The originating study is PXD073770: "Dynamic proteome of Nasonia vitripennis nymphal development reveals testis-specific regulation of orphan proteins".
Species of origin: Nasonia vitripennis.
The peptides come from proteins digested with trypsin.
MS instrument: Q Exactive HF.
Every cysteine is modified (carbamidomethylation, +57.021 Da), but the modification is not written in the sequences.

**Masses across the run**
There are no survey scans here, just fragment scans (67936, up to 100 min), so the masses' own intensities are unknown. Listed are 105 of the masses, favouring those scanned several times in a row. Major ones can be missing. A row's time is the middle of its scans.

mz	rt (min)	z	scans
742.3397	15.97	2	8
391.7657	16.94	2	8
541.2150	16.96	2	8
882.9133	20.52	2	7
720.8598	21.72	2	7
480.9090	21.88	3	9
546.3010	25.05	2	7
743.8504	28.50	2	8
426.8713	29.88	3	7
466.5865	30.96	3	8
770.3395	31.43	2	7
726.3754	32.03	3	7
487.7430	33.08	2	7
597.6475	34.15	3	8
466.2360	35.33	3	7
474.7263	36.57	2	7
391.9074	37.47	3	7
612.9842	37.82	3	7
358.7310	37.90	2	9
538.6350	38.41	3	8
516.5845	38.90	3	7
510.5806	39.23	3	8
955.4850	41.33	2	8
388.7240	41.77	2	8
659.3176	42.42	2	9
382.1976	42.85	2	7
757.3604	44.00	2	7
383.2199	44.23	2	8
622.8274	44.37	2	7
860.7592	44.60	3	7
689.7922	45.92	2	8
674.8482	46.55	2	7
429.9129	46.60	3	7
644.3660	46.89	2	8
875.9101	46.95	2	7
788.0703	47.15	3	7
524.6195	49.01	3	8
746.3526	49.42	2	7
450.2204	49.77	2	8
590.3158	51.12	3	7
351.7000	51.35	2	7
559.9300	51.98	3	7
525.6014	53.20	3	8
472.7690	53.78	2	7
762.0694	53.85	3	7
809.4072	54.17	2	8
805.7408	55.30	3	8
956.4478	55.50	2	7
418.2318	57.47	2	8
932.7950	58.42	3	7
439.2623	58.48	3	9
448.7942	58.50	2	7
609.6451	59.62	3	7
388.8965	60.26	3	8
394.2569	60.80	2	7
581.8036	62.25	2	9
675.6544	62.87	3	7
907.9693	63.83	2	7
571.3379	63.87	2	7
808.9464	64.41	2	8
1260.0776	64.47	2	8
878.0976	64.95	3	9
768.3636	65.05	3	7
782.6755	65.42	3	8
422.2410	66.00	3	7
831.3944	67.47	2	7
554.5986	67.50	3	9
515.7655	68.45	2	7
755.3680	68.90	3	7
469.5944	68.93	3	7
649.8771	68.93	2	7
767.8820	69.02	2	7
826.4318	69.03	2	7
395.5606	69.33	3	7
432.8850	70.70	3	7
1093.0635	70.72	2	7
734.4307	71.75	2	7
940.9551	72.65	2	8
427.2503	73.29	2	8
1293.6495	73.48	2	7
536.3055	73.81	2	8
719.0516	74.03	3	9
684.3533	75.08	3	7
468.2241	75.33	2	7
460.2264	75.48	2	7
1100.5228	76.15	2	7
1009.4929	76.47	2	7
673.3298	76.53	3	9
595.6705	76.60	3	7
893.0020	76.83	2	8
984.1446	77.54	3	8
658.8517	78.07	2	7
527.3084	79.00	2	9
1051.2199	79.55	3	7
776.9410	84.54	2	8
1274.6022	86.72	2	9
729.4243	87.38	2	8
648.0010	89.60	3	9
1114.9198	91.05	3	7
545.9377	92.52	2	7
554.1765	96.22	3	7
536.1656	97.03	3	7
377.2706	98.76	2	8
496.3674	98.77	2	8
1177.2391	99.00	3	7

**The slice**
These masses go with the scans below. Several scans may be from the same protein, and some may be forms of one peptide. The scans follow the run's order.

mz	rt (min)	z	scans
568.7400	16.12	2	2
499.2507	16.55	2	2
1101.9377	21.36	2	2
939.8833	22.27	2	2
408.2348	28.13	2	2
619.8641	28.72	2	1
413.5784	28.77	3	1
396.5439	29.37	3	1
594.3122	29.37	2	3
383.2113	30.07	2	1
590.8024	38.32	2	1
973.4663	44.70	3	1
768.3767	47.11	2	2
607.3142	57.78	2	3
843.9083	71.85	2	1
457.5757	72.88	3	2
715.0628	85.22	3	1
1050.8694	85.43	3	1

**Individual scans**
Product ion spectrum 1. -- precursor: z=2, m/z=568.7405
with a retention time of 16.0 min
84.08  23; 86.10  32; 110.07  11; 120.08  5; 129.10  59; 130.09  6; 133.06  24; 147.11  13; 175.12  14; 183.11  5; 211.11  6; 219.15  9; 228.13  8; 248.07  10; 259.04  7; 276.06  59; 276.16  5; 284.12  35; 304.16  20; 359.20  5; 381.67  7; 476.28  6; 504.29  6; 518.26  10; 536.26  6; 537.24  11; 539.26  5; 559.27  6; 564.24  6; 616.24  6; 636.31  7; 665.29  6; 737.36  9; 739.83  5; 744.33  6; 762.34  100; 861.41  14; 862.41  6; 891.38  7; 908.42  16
Explained peaks:
84.08 immonium K-NH3
129.10 y1-H2O
130.09 y1-NH3
147.11 y1
248.07 a2
276.06 b2
381.67 y6(2+)
564.24 y4
616.24 int PTCQE
665.29 y5
744.33 y6-H2O
762.34 y6
861.41 y7
Candidate: DCVPTCQEK
Posterior probability: 99%
Source protein: Uncharacterized protein (A0A7M7GE11)

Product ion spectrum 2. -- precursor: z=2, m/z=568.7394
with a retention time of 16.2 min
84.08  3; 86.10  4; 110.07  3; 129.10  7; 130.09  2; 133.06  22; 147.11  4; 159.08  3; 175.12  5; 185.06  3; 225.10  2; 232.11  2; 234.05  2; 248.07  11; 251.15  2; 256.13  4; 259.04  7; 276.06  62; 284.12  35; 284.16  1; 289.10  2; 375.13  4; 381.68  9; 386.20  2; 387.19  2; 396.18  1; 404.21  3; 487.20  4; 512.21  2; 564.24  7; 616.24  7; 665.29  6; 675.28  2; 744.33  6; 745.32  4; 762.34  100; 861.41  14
Same precursor as scan 1 and at about the same time. Shared peaks include that scan's b2, y1, y4, y5, y6, y6(2+) and y7.
Explained peaks:
84.08 immonium K-NH3
129.10 y1-H2O
130.09 y1-NH3
147.11 y1
248.07 a2
276.06 b2
289.10 int CQ
375.13 b3
381.68 y6(2+)
386.20 y3-H2O
387.19 y3-NH3
404.21 y3
487.20 int PTCQ
564.24 y4
616.24 int PTCQE
665.29 y5
744.33 y6-H2O
745.32 y6-NH3
762.34 y6
861.41 y7
Candidate: DCVPTCQEK
Posterior probability: 99%
Source protein: Uncharacterized protein (A0A7M7GE11)

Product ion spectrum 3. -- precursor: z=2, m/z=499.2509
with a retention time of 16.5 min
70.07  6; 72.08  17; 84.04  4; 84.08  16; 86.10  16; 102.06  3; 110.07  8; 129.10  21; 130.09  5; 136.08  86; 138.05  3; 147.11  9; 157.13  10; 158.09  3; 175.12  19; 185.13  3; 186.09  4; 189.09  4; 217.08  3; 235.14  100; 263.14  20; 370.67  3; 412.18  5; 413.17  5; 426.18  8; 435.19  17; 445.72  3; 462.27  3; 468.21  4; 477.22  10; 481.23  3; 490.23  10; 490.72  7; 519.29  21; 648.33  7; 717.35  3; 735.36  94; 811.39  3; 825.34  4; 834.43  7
Explained peaks:
72.08 immonium V
84.04 immonium E-H2O
102.06 immonium E
136.08 immonium Y
158.09 y1-NH3
175.12 y1
189.09 int ST
217.08 int SE
235.14 a2
263.14 b2
462.27 y4
519.29 y5
648.33 y6
717.35 y7-H2O
735.36 y7
834.43 y8
Candidate: YVSEGSTVR
Posterior probability: 99%
Source protein: Uncharacterized protein (A0A7M7GE11)

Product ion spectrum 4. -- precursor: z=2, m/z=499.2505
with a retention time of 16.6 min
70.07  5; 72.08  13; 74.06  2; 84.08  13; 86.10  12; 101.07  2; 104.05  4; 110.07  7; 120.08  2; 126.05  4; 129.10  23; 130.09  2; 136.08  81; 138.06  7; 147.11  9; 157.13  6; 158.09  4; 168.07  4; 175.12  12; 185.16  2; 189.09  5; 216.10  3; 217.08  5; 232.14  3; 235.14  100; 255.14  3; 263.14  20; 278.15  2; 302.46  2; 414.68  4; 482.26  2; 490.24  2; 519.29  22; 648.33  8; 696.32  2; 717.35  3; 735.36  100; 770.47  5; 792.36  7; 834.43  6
The same precursor as scan 3 and at about the same time. Recurring here: that scan's b2, y1, y5, y6, y7 and y8.
Explained peaks:
72.08 immonium V
74.06 immonium T
136.08 immonium Y
158.09 y1-NH3
175.12 y1
189.09 int ST
217.08 int SE
235.14 a2
263.14 b2
490.24 precursor-H2O(2+)
519.29 y5
648.33 y6
717.35 y7-H2O
735.36 y7
834.43 y8
Candidate: YVSEGSTVR
Posterior probability: 99%
Source protein: Uncharacterized protein (A0A7M7GE11)

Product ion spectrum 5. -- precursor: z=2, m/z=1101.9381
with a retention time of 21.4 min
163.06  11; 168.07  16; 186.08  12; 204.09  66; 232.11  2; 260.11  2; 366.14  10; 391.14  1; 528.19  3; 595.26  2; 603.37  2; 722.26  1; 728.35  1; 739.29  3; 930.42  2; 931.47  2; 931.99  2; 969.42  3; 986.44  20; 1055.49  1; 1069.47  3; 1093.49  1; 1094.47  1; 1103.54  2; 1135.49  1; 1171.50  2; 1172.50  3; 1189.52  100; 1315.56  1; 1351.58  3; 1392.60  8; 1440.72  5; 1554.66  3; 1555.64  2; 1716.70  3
Explained peaks:
168.07 oxonium HexNAc-2H2O
186.08 oxonium HexNAc-H2O
204.09 oxonium HexNAc
232.11 a2
260.11 b2
366.14 oxonium HexHexNAc
391.14 b3
528.19 oxonium Hex2HexNAc
595.26 Y1(2+)
722.26 b6-NH3
739.29 b6
986.44 Y0
1189.52 Y1
1392.60 Y2
1554.66 Y3
1716.70 Y4
Candidate: CVMAN(+1216.42)YTK
Posterior probability: 90%
Source protein: Lipocalin/cytosolic fatty-acid binding domain-containing protein (A0A7M6UFL2)

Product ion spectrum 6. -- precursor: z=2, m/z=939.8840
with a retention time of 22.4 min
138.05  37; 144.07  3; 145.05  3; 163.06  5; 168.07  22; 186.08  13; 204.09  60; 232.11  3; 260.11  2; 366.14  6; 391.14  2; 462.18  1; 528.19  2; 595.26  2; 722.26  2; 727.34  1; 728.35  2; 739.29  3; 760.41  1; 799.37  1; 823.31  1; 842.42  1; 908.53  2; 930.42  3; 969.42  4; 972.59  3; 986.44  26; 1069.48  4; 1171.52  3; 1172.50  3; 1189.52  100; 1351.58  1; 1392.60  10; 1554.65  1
Explained peaks:
138.05 oxonium HexNAc fragment
144.07 oxonium HexNAc fragment
168.07 oxonium HexNAc-2H2O
186.08 oxonium HexNAc-H2O
204.09 oxonium HexNAc
232.11 a2
260.11 b2
366.14 oxonium HexHexNAc
391.14 b3
462.18 b4
528.19 oxonium Hex2HexNAc
595.26 Y1(2+)
722.26 b6-NH3
727.34 y6
739.29 b6
823.31 b7-NH3
986.44 Y0
1189.52 Y1
1392.60 Y2
1554.65 Y3
Candidate: CVMAN(+892.32)YTK
Posterior probability: 90%
Source protein: Lipocalin/cytosolic fatty-acid binding domain-containing protein (A0A7M6UFL2)

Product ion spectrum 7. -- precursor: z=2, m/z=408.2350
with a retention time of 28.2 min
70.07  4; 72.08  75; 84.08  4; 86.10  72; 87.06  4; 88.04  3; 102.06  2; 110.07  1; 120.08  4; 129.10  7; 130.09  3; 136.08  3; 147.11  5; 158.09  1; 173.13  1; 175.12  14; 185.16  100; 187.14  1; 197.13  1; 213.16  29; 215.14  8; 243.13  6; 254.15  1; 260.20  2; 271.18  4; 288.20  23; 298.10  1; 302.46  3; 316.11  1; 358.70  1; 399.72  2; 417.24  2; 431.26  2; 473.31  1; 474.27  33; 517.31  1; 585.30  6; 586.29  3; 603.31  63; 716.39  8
Explained peaks:
72.08 immonium V
86.10 immonium L/I
102.06 immonium E
158.09 y1-NH3
175.12 y1
185.16 a2
213.16 b2
215.14 int LE-CO
243.13 int LE
271.18 y2-NH3
288.20 y2
298.10 int EGE-H2O
316.11 int EGE
358.70 y6(2+)
399.72 precursor-NH3(2+)
417.24 y3
474.27 y4
585.30 y5-H2O
603.31 y5
716.39 y6
Candidate: VLEGEIR
Posterior probability: 99%
Source protein: Lipocalin/cytosolic fatty-acid binding domain-containing protein (A0A7M6UFL2)

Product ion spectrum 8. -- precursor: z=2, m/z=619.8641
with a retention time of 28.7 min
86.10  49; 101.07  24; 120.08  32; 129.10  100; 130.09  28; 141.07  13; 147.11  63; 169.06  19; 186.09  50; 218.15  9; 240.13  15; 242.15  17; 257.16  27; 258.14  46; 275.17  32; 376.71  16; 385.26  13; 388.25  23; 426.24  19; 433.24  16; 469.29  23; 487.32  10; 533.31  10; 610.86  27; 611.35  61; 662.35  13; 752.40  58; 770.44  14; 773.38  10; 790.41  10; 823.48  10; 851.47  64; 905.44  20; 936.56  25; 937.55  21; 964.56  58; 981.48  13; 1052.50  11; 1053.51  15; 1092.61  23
Explained peaks:
86.10 immonium L/I
101.07 a1
129.10 y1-H2O
130.09 y1-NH3
147.11 y1
242.15 int LQ
257.16 y2-H2O
258.14 y2-NH3
275.17 y2
376.71 b7(2+)
388.25 y3
426.24 b8(2+)
469.29 b4
487.32 y4
610.86 precursor-H2O(2+)
611.35 precursor-NH3(2+)
752.40 b7
770.44 y7
823.48 a8
851.47 b8
936.56 a9
964.56 b9
1092.61 b10
Candidate: QRLAPGEVLQK
Posterior probability: 99%
Source protein: Lipocalin/cytosolic fatty-acid binding domain-containing protein (A0A7M6UFL2)

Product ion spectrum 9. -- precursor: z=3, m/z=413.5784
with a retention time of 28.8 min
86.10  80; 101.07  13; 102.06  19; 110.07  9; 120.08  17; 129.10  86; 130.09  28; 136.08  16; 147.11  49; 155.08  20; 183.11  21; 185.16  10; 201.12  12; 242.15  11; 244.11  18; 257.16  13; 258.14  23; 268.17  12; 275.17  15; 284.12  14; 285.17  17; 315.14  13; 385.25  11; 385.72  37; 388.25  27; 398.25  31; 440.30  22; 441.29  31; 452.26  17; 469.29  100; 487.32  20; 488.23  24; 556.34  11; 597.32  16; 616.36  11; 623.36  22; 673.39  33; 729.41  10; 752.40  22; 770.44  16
Same neutral mass as scan 8, at another charge and at about the same time. Recurring here: scan 8's b4, b7, y1, y2, y3, y4 and y7.
Explained peaks:
86.10 immonium L/I
101.07 a1
102.06 immonium E
129.10 y1-H2O
130.09 y1-NH3
147.11 y1
155.08 int PG
242.15 int LQ
257.16 y2-H2O
258.14 y2-NH3
275.17 y2
284.12 int PGE
285.17 b2
385.72 y7(2+)
388.25 y3
398.25 b3
441.29 a4
452.26 b4-NH3
469.29 b4
487.32 y4
616.36 y5
623.36 b6
673.39 y6
752.40 b7
770.44 y7
Candidate: QRLAPGEVLQK
Posterior probability: 99%
Source protein: Lipocalin/cytosolic fatty-acid binding domain-containing protein (A0A7M6UFL2)

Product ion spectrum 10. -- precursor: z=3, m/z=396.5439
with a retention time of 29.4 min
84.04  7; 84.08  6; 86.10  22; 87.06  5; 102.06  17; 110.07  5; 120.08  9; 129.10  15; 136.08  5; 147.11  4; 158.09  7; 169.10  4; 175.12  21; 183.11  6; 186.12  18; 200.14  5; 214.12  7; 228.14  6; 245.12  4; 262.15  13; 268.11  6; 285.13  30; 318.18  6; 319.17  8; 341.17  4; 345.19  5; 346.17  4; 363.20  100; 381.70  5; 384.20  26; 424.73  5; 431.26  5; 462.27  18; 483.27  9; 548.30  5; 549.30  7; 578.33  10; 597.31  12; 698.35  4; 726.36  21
Explained peaks:
84.04 immonium E-H2O
87.06 immonium N
102.06 immonium E
110.07 immonium H
120.08 immonium F
158.09 y1-NH3
175.12 y1
186.12 int VN-CO
214.12 int VN
245.12 y2-NH3
262.15 y2
285.13 b2
345.19 y3-H2O
346.17 y3-NH3
363.20 y3
384.20 b3
462.27 y4
483.27 b4
597.31 b5
726.36 b6
Candidate: FHVVNEVTSR
Posterior probability: 99%
Source protein: Lipocalin/cytosolic fatty-acid binding domain-containing protein (A0A7M6UFL2)

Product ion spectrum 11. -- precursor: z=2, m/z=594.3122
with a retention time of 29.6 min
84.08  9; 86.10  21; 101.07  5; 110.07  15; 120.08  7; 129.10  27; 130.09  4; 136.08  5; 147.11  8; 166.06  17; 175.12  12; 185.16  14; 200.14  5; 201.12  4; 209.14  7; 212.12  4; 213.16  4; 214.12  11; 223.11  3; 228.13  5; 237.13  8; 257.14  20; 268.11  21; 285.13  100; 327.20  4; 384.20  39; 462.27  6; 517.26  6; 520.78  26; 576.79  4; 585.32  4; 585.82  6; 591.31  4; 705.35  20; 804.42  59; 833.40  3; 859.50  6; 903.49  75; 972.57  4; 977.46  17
The same neutral mass as scan 10, at another charge and at about the same time. Recurring here: scan 10's b2, b3, y1 and y4.
Explained peaks:
110.07 immonium H
120.08 immonium F
175.12 y1
201.12 int VT
209.14 int HV-CO
214.12 int VN
237.13 int HV
257.14 a2
285.13 b2
384.20 b3
462.27 y4
520.78 y9(2+)
591.31 y5
705.35 y6
804.42 y7
903.49 y8
Candidate: FHVVNEVTSR
Posterior probability: 99%
Source protein: Lipocalin/cytosolic fatty-acid binding domain-containing protein (A0A7M6UFL2)

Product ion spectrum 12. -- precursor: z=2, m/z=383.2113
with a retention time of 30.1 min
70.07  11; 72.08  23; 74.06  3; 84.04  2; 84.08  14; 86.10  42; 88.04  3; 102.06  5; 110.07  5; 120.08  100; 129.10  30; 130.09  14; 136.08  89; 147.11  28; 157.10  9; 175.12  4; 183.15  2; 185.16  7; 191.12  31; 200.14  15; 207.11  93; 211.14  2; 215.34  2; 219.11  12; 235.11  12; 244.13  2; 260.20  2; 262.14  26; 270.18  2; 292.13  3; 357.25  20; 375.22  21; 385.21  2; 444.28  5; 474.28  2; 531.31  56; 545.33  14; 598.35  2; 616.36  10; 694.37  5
Explained peaks:
72.08 immonium V
84.08 immonium K-NH3
86.10 immonium L/I
88.04 immonium D
129.10 y1-H2O
130.09 y1-NH3
136.08 immonium Y
147.11 y1
157.10 int GV
207.11 a2
235.11 b2
244.13 y2-H2O
262.14 y2
270.18 int GVL
292.13 b3
375.22 y3
385.21 int GVLD
531.31 y5
694.37 y6
Candidate: AYGVLDK
Posterior probability: 99%
Source protein: Lipocalin/cytosolic fatty-acid binding domain-containing protein (A0A7M6UFL2)
Likely interfering peptide: FATSPLK (2+), giving b2 219.11, y2 260.20, y3 357.25, y4 444.28, y5 545.33, y6 616.36

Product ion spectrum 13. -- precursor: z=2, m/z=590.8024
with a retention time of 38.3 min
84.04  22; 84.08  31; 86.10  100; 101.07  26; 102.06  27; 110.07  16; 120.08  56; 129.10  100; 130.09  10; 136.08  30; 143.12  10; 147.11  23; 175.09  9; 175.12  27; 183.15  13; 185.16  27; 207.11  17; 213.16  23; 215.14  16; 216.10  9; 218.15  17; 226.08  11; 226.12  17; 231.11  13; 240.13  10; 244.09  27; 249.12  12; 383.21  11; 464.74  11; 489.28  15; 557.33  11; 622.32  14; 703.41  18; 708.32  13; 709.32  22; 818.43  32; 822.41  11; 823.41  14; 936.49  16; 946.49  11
Explained peaks:
84.04 immonium Q-NH3
86.10 immonium L/I
101.07 immonium Q
120.08 immonium F
175.12 y1
207.11 a2
464.74 y8-H2O(2+)
489.28 y4
703.41 y6
818.43 y7
946.49 y8
Candidate: FSQDITSQVR
Posterior probability: 99%
Source protein: Alpha/beta hydrolase fold-3 domain-containing protein (A0A7M7GFA3)

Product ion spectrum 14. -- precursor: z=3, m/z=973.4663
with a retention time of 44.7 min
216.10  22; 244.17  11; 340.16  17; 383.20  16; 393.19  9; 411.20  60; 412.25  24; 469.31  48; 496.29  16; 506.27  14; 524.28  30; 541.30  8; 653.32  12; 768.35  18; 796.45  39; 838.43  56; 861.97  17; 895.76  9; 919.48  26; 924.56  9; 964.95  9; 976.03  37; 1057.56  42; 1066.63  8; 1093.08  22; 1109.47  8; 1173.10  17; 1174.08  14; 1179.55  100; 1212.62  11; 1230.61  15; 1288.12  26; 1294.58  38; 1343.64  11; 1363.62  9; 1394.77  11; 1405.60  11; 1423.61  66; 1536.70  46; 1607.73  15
Explained peaks:
216.10 b2
469.31 y4
796.45 y7
861.97 y16(2+)
919.48 y17(2+)
924.56 y8
976.03 y18(2+)
1057.56 y19(2+)
1066.63 y10
1093.08 y20(2+)
1173.10 y21(2+)
1230.61 y22(2+)
1288.12 y23(2+)
1343.64 y24-NH3(2+)
1394.77 y13
Candidate: TNQDDCAYLDSLQAEQAAKPTEPPKK
Posterior probability: 99%
Source protein: Lipocalin/cytosolic fatty-acid binding domain-containing protein (A0A7M6UFL2)
Likely interfering peptide: GGGPAAIEDPEDPAEEPAPK (2+), giving y2 244.17, b5 340.16, b6 411.20, y4 412.25, b7 524.28, y5 541.30, b8 653.32, b9 768.35, y8 838.43, b12 1109.47, y11 1179.55, y12 1294.58, y13 1423.61, y14 1536.70

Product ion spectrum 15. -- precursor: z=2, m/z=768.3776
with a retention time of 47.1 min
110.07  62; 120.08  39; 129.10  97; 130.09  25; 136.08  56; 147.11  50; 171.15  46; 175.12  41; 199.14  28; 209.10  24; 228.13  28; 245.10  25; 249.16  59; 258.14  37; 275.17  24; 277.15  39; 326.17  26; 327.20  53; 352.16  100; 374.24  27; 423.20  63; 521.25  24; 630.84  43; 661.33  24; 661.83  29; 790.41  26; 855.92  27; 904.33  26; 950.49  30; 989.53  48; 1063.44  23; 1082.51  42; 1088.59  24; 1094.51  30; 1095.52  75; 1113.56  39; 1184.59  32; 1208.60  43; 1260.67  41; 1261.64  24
Explained peaks:
110.07 immonium H
120.08 immonium F
129.10 y1-H2O
130.09 y1-NH3
136.08 immonium Y
147.11 y1
258.14 y2-NH3
275.17 y2
327.20 int VVQ
352.16 b3
374.24 y3
423.20 b4
661.33 y12(2+)
950.49 y9
1063.44 b10
1113.56 y10
1184.59 y11
Candidate: DVHAYGASDFVVQK
Posterior probability: 99%
Source protein: Uncharacterized protein (100123404, A0A7M7G8C6)

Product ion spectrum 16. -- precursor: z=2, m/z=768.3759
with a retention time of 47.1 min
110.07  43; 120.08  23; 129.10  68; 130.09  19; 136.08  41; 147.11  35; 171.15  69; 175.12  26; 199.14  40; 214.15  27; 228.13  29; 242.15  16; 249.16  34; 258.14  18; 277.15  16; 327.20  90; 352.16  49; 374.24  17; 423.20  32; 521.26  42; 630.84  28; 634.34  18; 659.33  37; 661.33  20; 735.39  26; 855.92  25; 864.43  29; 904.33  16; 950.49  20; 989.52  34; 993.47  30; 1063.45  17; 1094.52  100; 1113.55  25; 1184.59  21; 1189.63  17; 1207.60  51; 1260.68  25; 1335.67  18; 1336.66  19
Same precursor as scan 15 and at about the same time. Shared peaks include scan 15's b4, b10, y1, y3, y9, y10, y11 and y12(2+).
Explained peaks:
110.07 immonium H
120.08 immonium F
129.10 y1-H2O
130.09 y1-NH3
136.08 immonium Y
147.11 y1
258.14 y2-NH3
352.16 b3
374.24 y3
423.20 b4
661.33 y12(2+)
950.49 y9
1063.45 b10
1113.55 y10
1184.59 y11
Candidate: DVHAYGASDFVVQK
Posterior probability: 99%
Source protein: Uncharacterized protein (100123404, A0A7M7G8C6)
Likely interfering peptide: VVQITEETLGTSEK (2+), giving b2 199.14, b3 327.20, y5 521.26, y6 634.34, y7 735.39, y8 864.43, y9 993.47, y10 1094.52, y11 1207.60

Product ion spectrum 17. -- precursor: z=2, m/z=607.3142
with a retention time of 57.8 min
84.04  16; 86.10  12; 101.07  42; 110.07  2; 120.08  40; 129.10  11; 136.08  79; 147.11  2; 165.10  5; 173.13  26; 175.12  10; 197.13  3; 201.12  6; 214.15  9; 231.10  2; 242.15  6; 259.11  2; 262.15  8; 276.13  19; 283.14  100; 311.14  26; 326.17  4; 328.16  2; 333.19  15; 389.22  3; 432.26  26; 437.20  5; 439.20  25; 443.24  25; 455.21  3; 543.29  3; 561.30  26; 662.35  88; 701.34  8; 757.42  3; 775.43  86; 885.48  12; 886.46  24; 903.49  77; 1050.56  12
Explained peaks:
84.04 immonium E-H2O
86.10 immonium L/I
101.07 immonium Q
120.08 immonium F
136.08 immonium Y
175.12 y1
214.15 int QL-CO
231.10 int TE
242.15 int QL
262.15 y2
276.13 int FQ
283.14 a2
311.14 b2
333.19 y3
389.22 int FQL
432.26 y4
439.20 b3
443.24 y8-H2O(2+)
543.29 y5-H2O
561.30 y5
662.35 y6
757.42 y7-H2O
775.43 y7
885.48 y8-H2O
886.46 y8-NH3
903.49 y8
1050.56 y9
Candidate: YFQLTEVASR
Posterior probability: 99%
Source protein: Lipocalin/cytosolic fatty-acid binding domain-containing protein (A0A7M6UFL2)

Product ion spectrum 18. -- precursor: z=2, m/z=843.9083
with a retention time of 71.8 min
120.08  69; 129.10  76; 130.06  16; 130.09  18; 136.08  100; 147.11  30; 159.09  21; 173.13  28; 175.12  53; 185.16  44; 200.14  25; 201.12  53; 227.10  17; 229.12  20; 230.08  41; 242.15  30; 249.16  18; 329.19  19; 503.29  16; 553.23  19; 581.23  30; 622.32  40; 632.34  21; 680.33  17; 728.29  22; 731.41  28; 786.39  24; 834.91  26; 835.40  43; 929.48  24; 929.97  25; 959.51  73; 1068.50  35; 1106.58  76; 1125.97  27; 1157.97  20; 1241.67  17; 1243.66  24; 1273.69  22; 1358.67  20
Explained peaks:
120.08 immonium F
175.12 y1
201.12 int DI-CO
229.12 int DI
230.08 b2
503.29 y4
581.23 b5
622.32 y10(2+)
632.34 y5
728.29 b6
731.41 y6
786.39 y13(2+)
834.91 precursor-H2O(2+)
835.40 precursor-NH3(2+)
959.51 y8
1106.58 y9
1243.66 y10
1358.67 y11
Candidate: DNVDHFDIVENLTR
Posterior probability: 99%
Source protein: Alpha/beta hydrolase fold-3 domain-containing protein (A0A7M7GFA3)

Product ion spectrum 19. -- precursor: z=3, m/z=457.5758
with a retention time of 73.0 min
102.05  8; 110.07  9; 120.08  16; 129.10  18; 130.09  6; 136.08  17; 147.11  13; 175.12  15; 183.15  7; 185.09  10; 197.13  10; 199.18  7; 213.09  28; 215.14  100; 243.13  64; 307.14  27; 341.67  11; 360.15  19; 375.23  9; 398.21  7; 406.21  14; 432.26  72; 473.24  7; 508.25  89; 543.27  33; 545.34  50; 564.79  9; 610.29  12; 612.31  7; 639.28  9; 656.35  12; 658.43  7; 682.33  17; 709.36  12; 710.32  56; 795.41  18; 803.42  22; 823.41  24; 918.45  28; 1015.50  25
Explained peaks:
102.05 immonium E
110.07 immonium H
120.08 immonium F
129.10 y1-H2O
130.09 y1-NH3
147.11 y1
185.09 int PD-CO
213.09 int PD
215.14 a2
243.13 b2
307.14 y2
360.15 int PDF
398.21 int FIH
406.21 y3
473.24 int LPDF
508.25 y8(2+)
543.27 y4
564.79 y9(2+)
610.29 int PDFIH
656.35 y5
709.36 int PDFIHV
803.42 y6
918.45 y7
1015.50 y8
Candidate: IELPDFIHVCK
Posterior probability: 99%
Source protein: Uncharacterized protein (100123404, A0A7M7G8C6)

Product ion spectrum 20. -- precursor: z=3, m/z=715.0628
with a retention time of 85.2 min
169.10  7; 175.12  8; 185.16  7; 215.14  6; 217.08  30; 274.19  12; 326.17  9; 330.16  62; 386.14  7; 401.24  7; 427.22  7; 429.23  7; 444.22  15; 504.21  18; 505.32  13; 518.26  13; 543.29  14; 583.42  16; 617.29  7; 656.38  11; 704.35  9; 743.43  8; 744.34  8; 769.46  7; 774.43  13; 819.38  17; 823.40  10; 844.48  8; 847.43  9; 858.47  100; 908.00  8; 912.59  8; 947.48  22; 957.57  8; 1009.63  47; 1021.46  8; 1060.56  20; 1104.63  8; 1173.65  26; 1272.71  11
Explained peaks:
505.32 y9(2+)
518.26 b5
583.42 y5
1009.63 y9
1021.46 b9
Candidate: LM(+15.99)TGVPEYNIPSLEPLLLK
Posterior probability: 90%
Source protein: Uncharacterized protein (100123404, A0A7M7G8C6)
Likely interfering peptide: TDLVPAFQVLLKDTEAEVR (3+), giving y1 175.12, b2 217.08, y2 274.19, b3 330.16, b4 429.23, y6 704.35, y7 819.38, y8 947.48, y9 1060.56, y10 1173.65, y11 1272.71

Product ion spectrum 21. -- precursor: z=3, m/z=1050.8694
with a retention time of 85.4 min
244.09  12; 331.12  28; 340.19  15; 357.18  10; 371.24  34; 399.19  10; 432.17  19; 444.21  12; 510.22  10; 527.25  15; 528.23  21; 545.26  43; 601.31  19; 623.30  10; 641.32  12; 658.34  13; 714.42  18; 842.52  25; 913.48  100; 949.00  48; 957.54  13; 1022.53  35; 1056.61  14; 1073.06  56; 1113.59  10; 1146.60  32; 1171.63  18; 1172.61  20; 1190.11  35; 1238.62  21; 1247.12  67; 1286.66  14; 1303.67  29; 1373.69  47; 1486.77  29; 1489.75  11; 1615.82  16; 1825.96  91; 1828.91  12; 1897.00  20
Explained peaks:
244.09 int NE
331.12 int SNE
340.19 int PLE
357.18 int NEI
371.24 y3
399.19 b4-NH3
432.17 int TSNE
444.21 int SNEI
527.25 b5-H2O
528.23 b5-NH3
545.26 b5
641.32 b6-NH3
658.34 b6
714.42 y6
913.48 y16(2+)
949.00 y17(2+)
957.54 y8
1022.53 y18(2+)
1056.61 y9
1073.06 y19(2+)
1146.60 y20(2+)
1171.63 y10
1190.11 y21(2+)
1238.62 y22-NH3(2+)
1247.12 y22(2+)
1286.66 y11
1303.67 y23(2+)
1373.69 y12
1486.77 y13
1615.82 y14
1825.96 y16
1897.00 y17
Candidate: LTSNEINSFTFAPLEISDDVDKTLEPVR
Posterior probability: 99%
Source protein: Alpha/beta hydrolase fold-3 domain-containing protein (A0A7M7GFA3)

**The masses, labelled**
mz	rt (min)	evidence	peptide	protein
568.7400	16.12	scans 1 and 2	DCVPTCQEK	Uncharacterized protein (A0A7M7GE11)
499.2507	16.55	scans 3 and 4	YVSEGSTVR	Uncharacterized protein (A0A7M7GE11)
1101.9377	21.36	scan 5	CVMAN(+1216.42)YTK	Lipocalin/cytosolic fatty-acid binding domain-containing protein (A0A7M6UFL2)
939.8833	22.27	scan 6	CVMAN(+892.32)YTK	Lipocalin/cytosolic fatty-acid binding domain-containing protein (A0A7M6UFL2)
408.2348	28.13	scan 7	VLEGEIR	Lipocalin/cytosolic fatty-acid binding domain-containing protein (A0A7M6UFL2)
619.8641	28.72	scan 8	QRLAPGEVLQK	Lipocalin/cytosolic fatty-acid binding domain-containing protein (A0A7M6UFL2)
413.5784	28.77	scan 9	QRLAPGEVLQK	Lipocalin/cytosolic fatty-acid binding domain-containing protein (A0A7M6UFL2)
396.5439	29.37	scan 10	FHVVNEVTSR	Lipocalin/cytosolic fatty-acid binding domain-containing protein (A0A7M6UFL2)
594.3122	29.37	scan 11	FHVVNEVTSR	Lipocalin/cytosolic fatty-acid binding domain-containing protein (A0A7M6UFL2)
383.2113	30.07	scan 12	AYGVLDK	Lipocalin/cytosolic fatty-acid binding domain-containing protein (A0A7M6UFL2)
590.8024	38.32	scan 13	FSQDITSQVR	Alpha/beta hydrolase fold-3 domain-containing protein (A0A7M7GFA3)
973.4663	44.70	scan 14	TNQDDCAYLDSLQAEQAAKPTEPPKK	Lipocalin/cytosolic fatty-acid binding domain-containing protein (A0A7M6UFL2)
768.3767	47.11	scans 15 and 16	DVHAYGASDFVVQK	Uncharacterized protein (A0A7M7G8C6)
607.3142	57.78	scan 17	YFQLTEVASR	Lipocalin/cytosolic fatty-acid binding domain-containing protein (A0A7M6UFL2)
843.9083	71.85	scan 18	DNVDHFDIVENLTR	Alpha/beta hydrolase fold-3 domain-containing protein (A0A7M7GFA3)
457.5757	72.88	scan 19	IELPDFIHVCK	Uncharacterized protein (A0A7M7G8C6)
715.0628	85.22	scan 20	LM(+15.99)TGVPEYNIPSLEPLLLK	Uncharacterized protein (A0A7M7G8C6)
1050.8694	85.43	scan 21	LTSNEINSFTFAPLEISDDVDKTLEPVR	Alpha/beta hydrolase fold-3 domain-containing protein (A0A7M7GFA3)

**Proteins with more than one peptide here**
- Scans 1, 2, 3 and 4: 2 peptides of Uncharacterized protein (A0A7M7GE11). These scans cover residues 67-84 of its 130 residues.
- Scans 5, 6, 7, 8, 9, 10, 11, 12, 14 and 17: 7 peptides of Lipocalin/cytosolic fatty-acid binding domain-containing protein (A0A7M6UFL2). These scans cover residues 51-68, 74-83, 90-96, 156-173 and 184-209 of its 398 residues.
- Scans 13, 18 and 21: 3 peptides of Alpha/beta hydrolase fold-3 domain-containing protein (A0A7M7GFA3). These scans cover residues 32-41, 203-230 and 271-284 of its 301 residues.
- Scans 15, 16, 19 and 20: 3 peptides of Uncharacterized protein (100123404, A0A7M7G8C6). These scans cover residues 21-31, 52-70 and 87-100 of its 248 residues.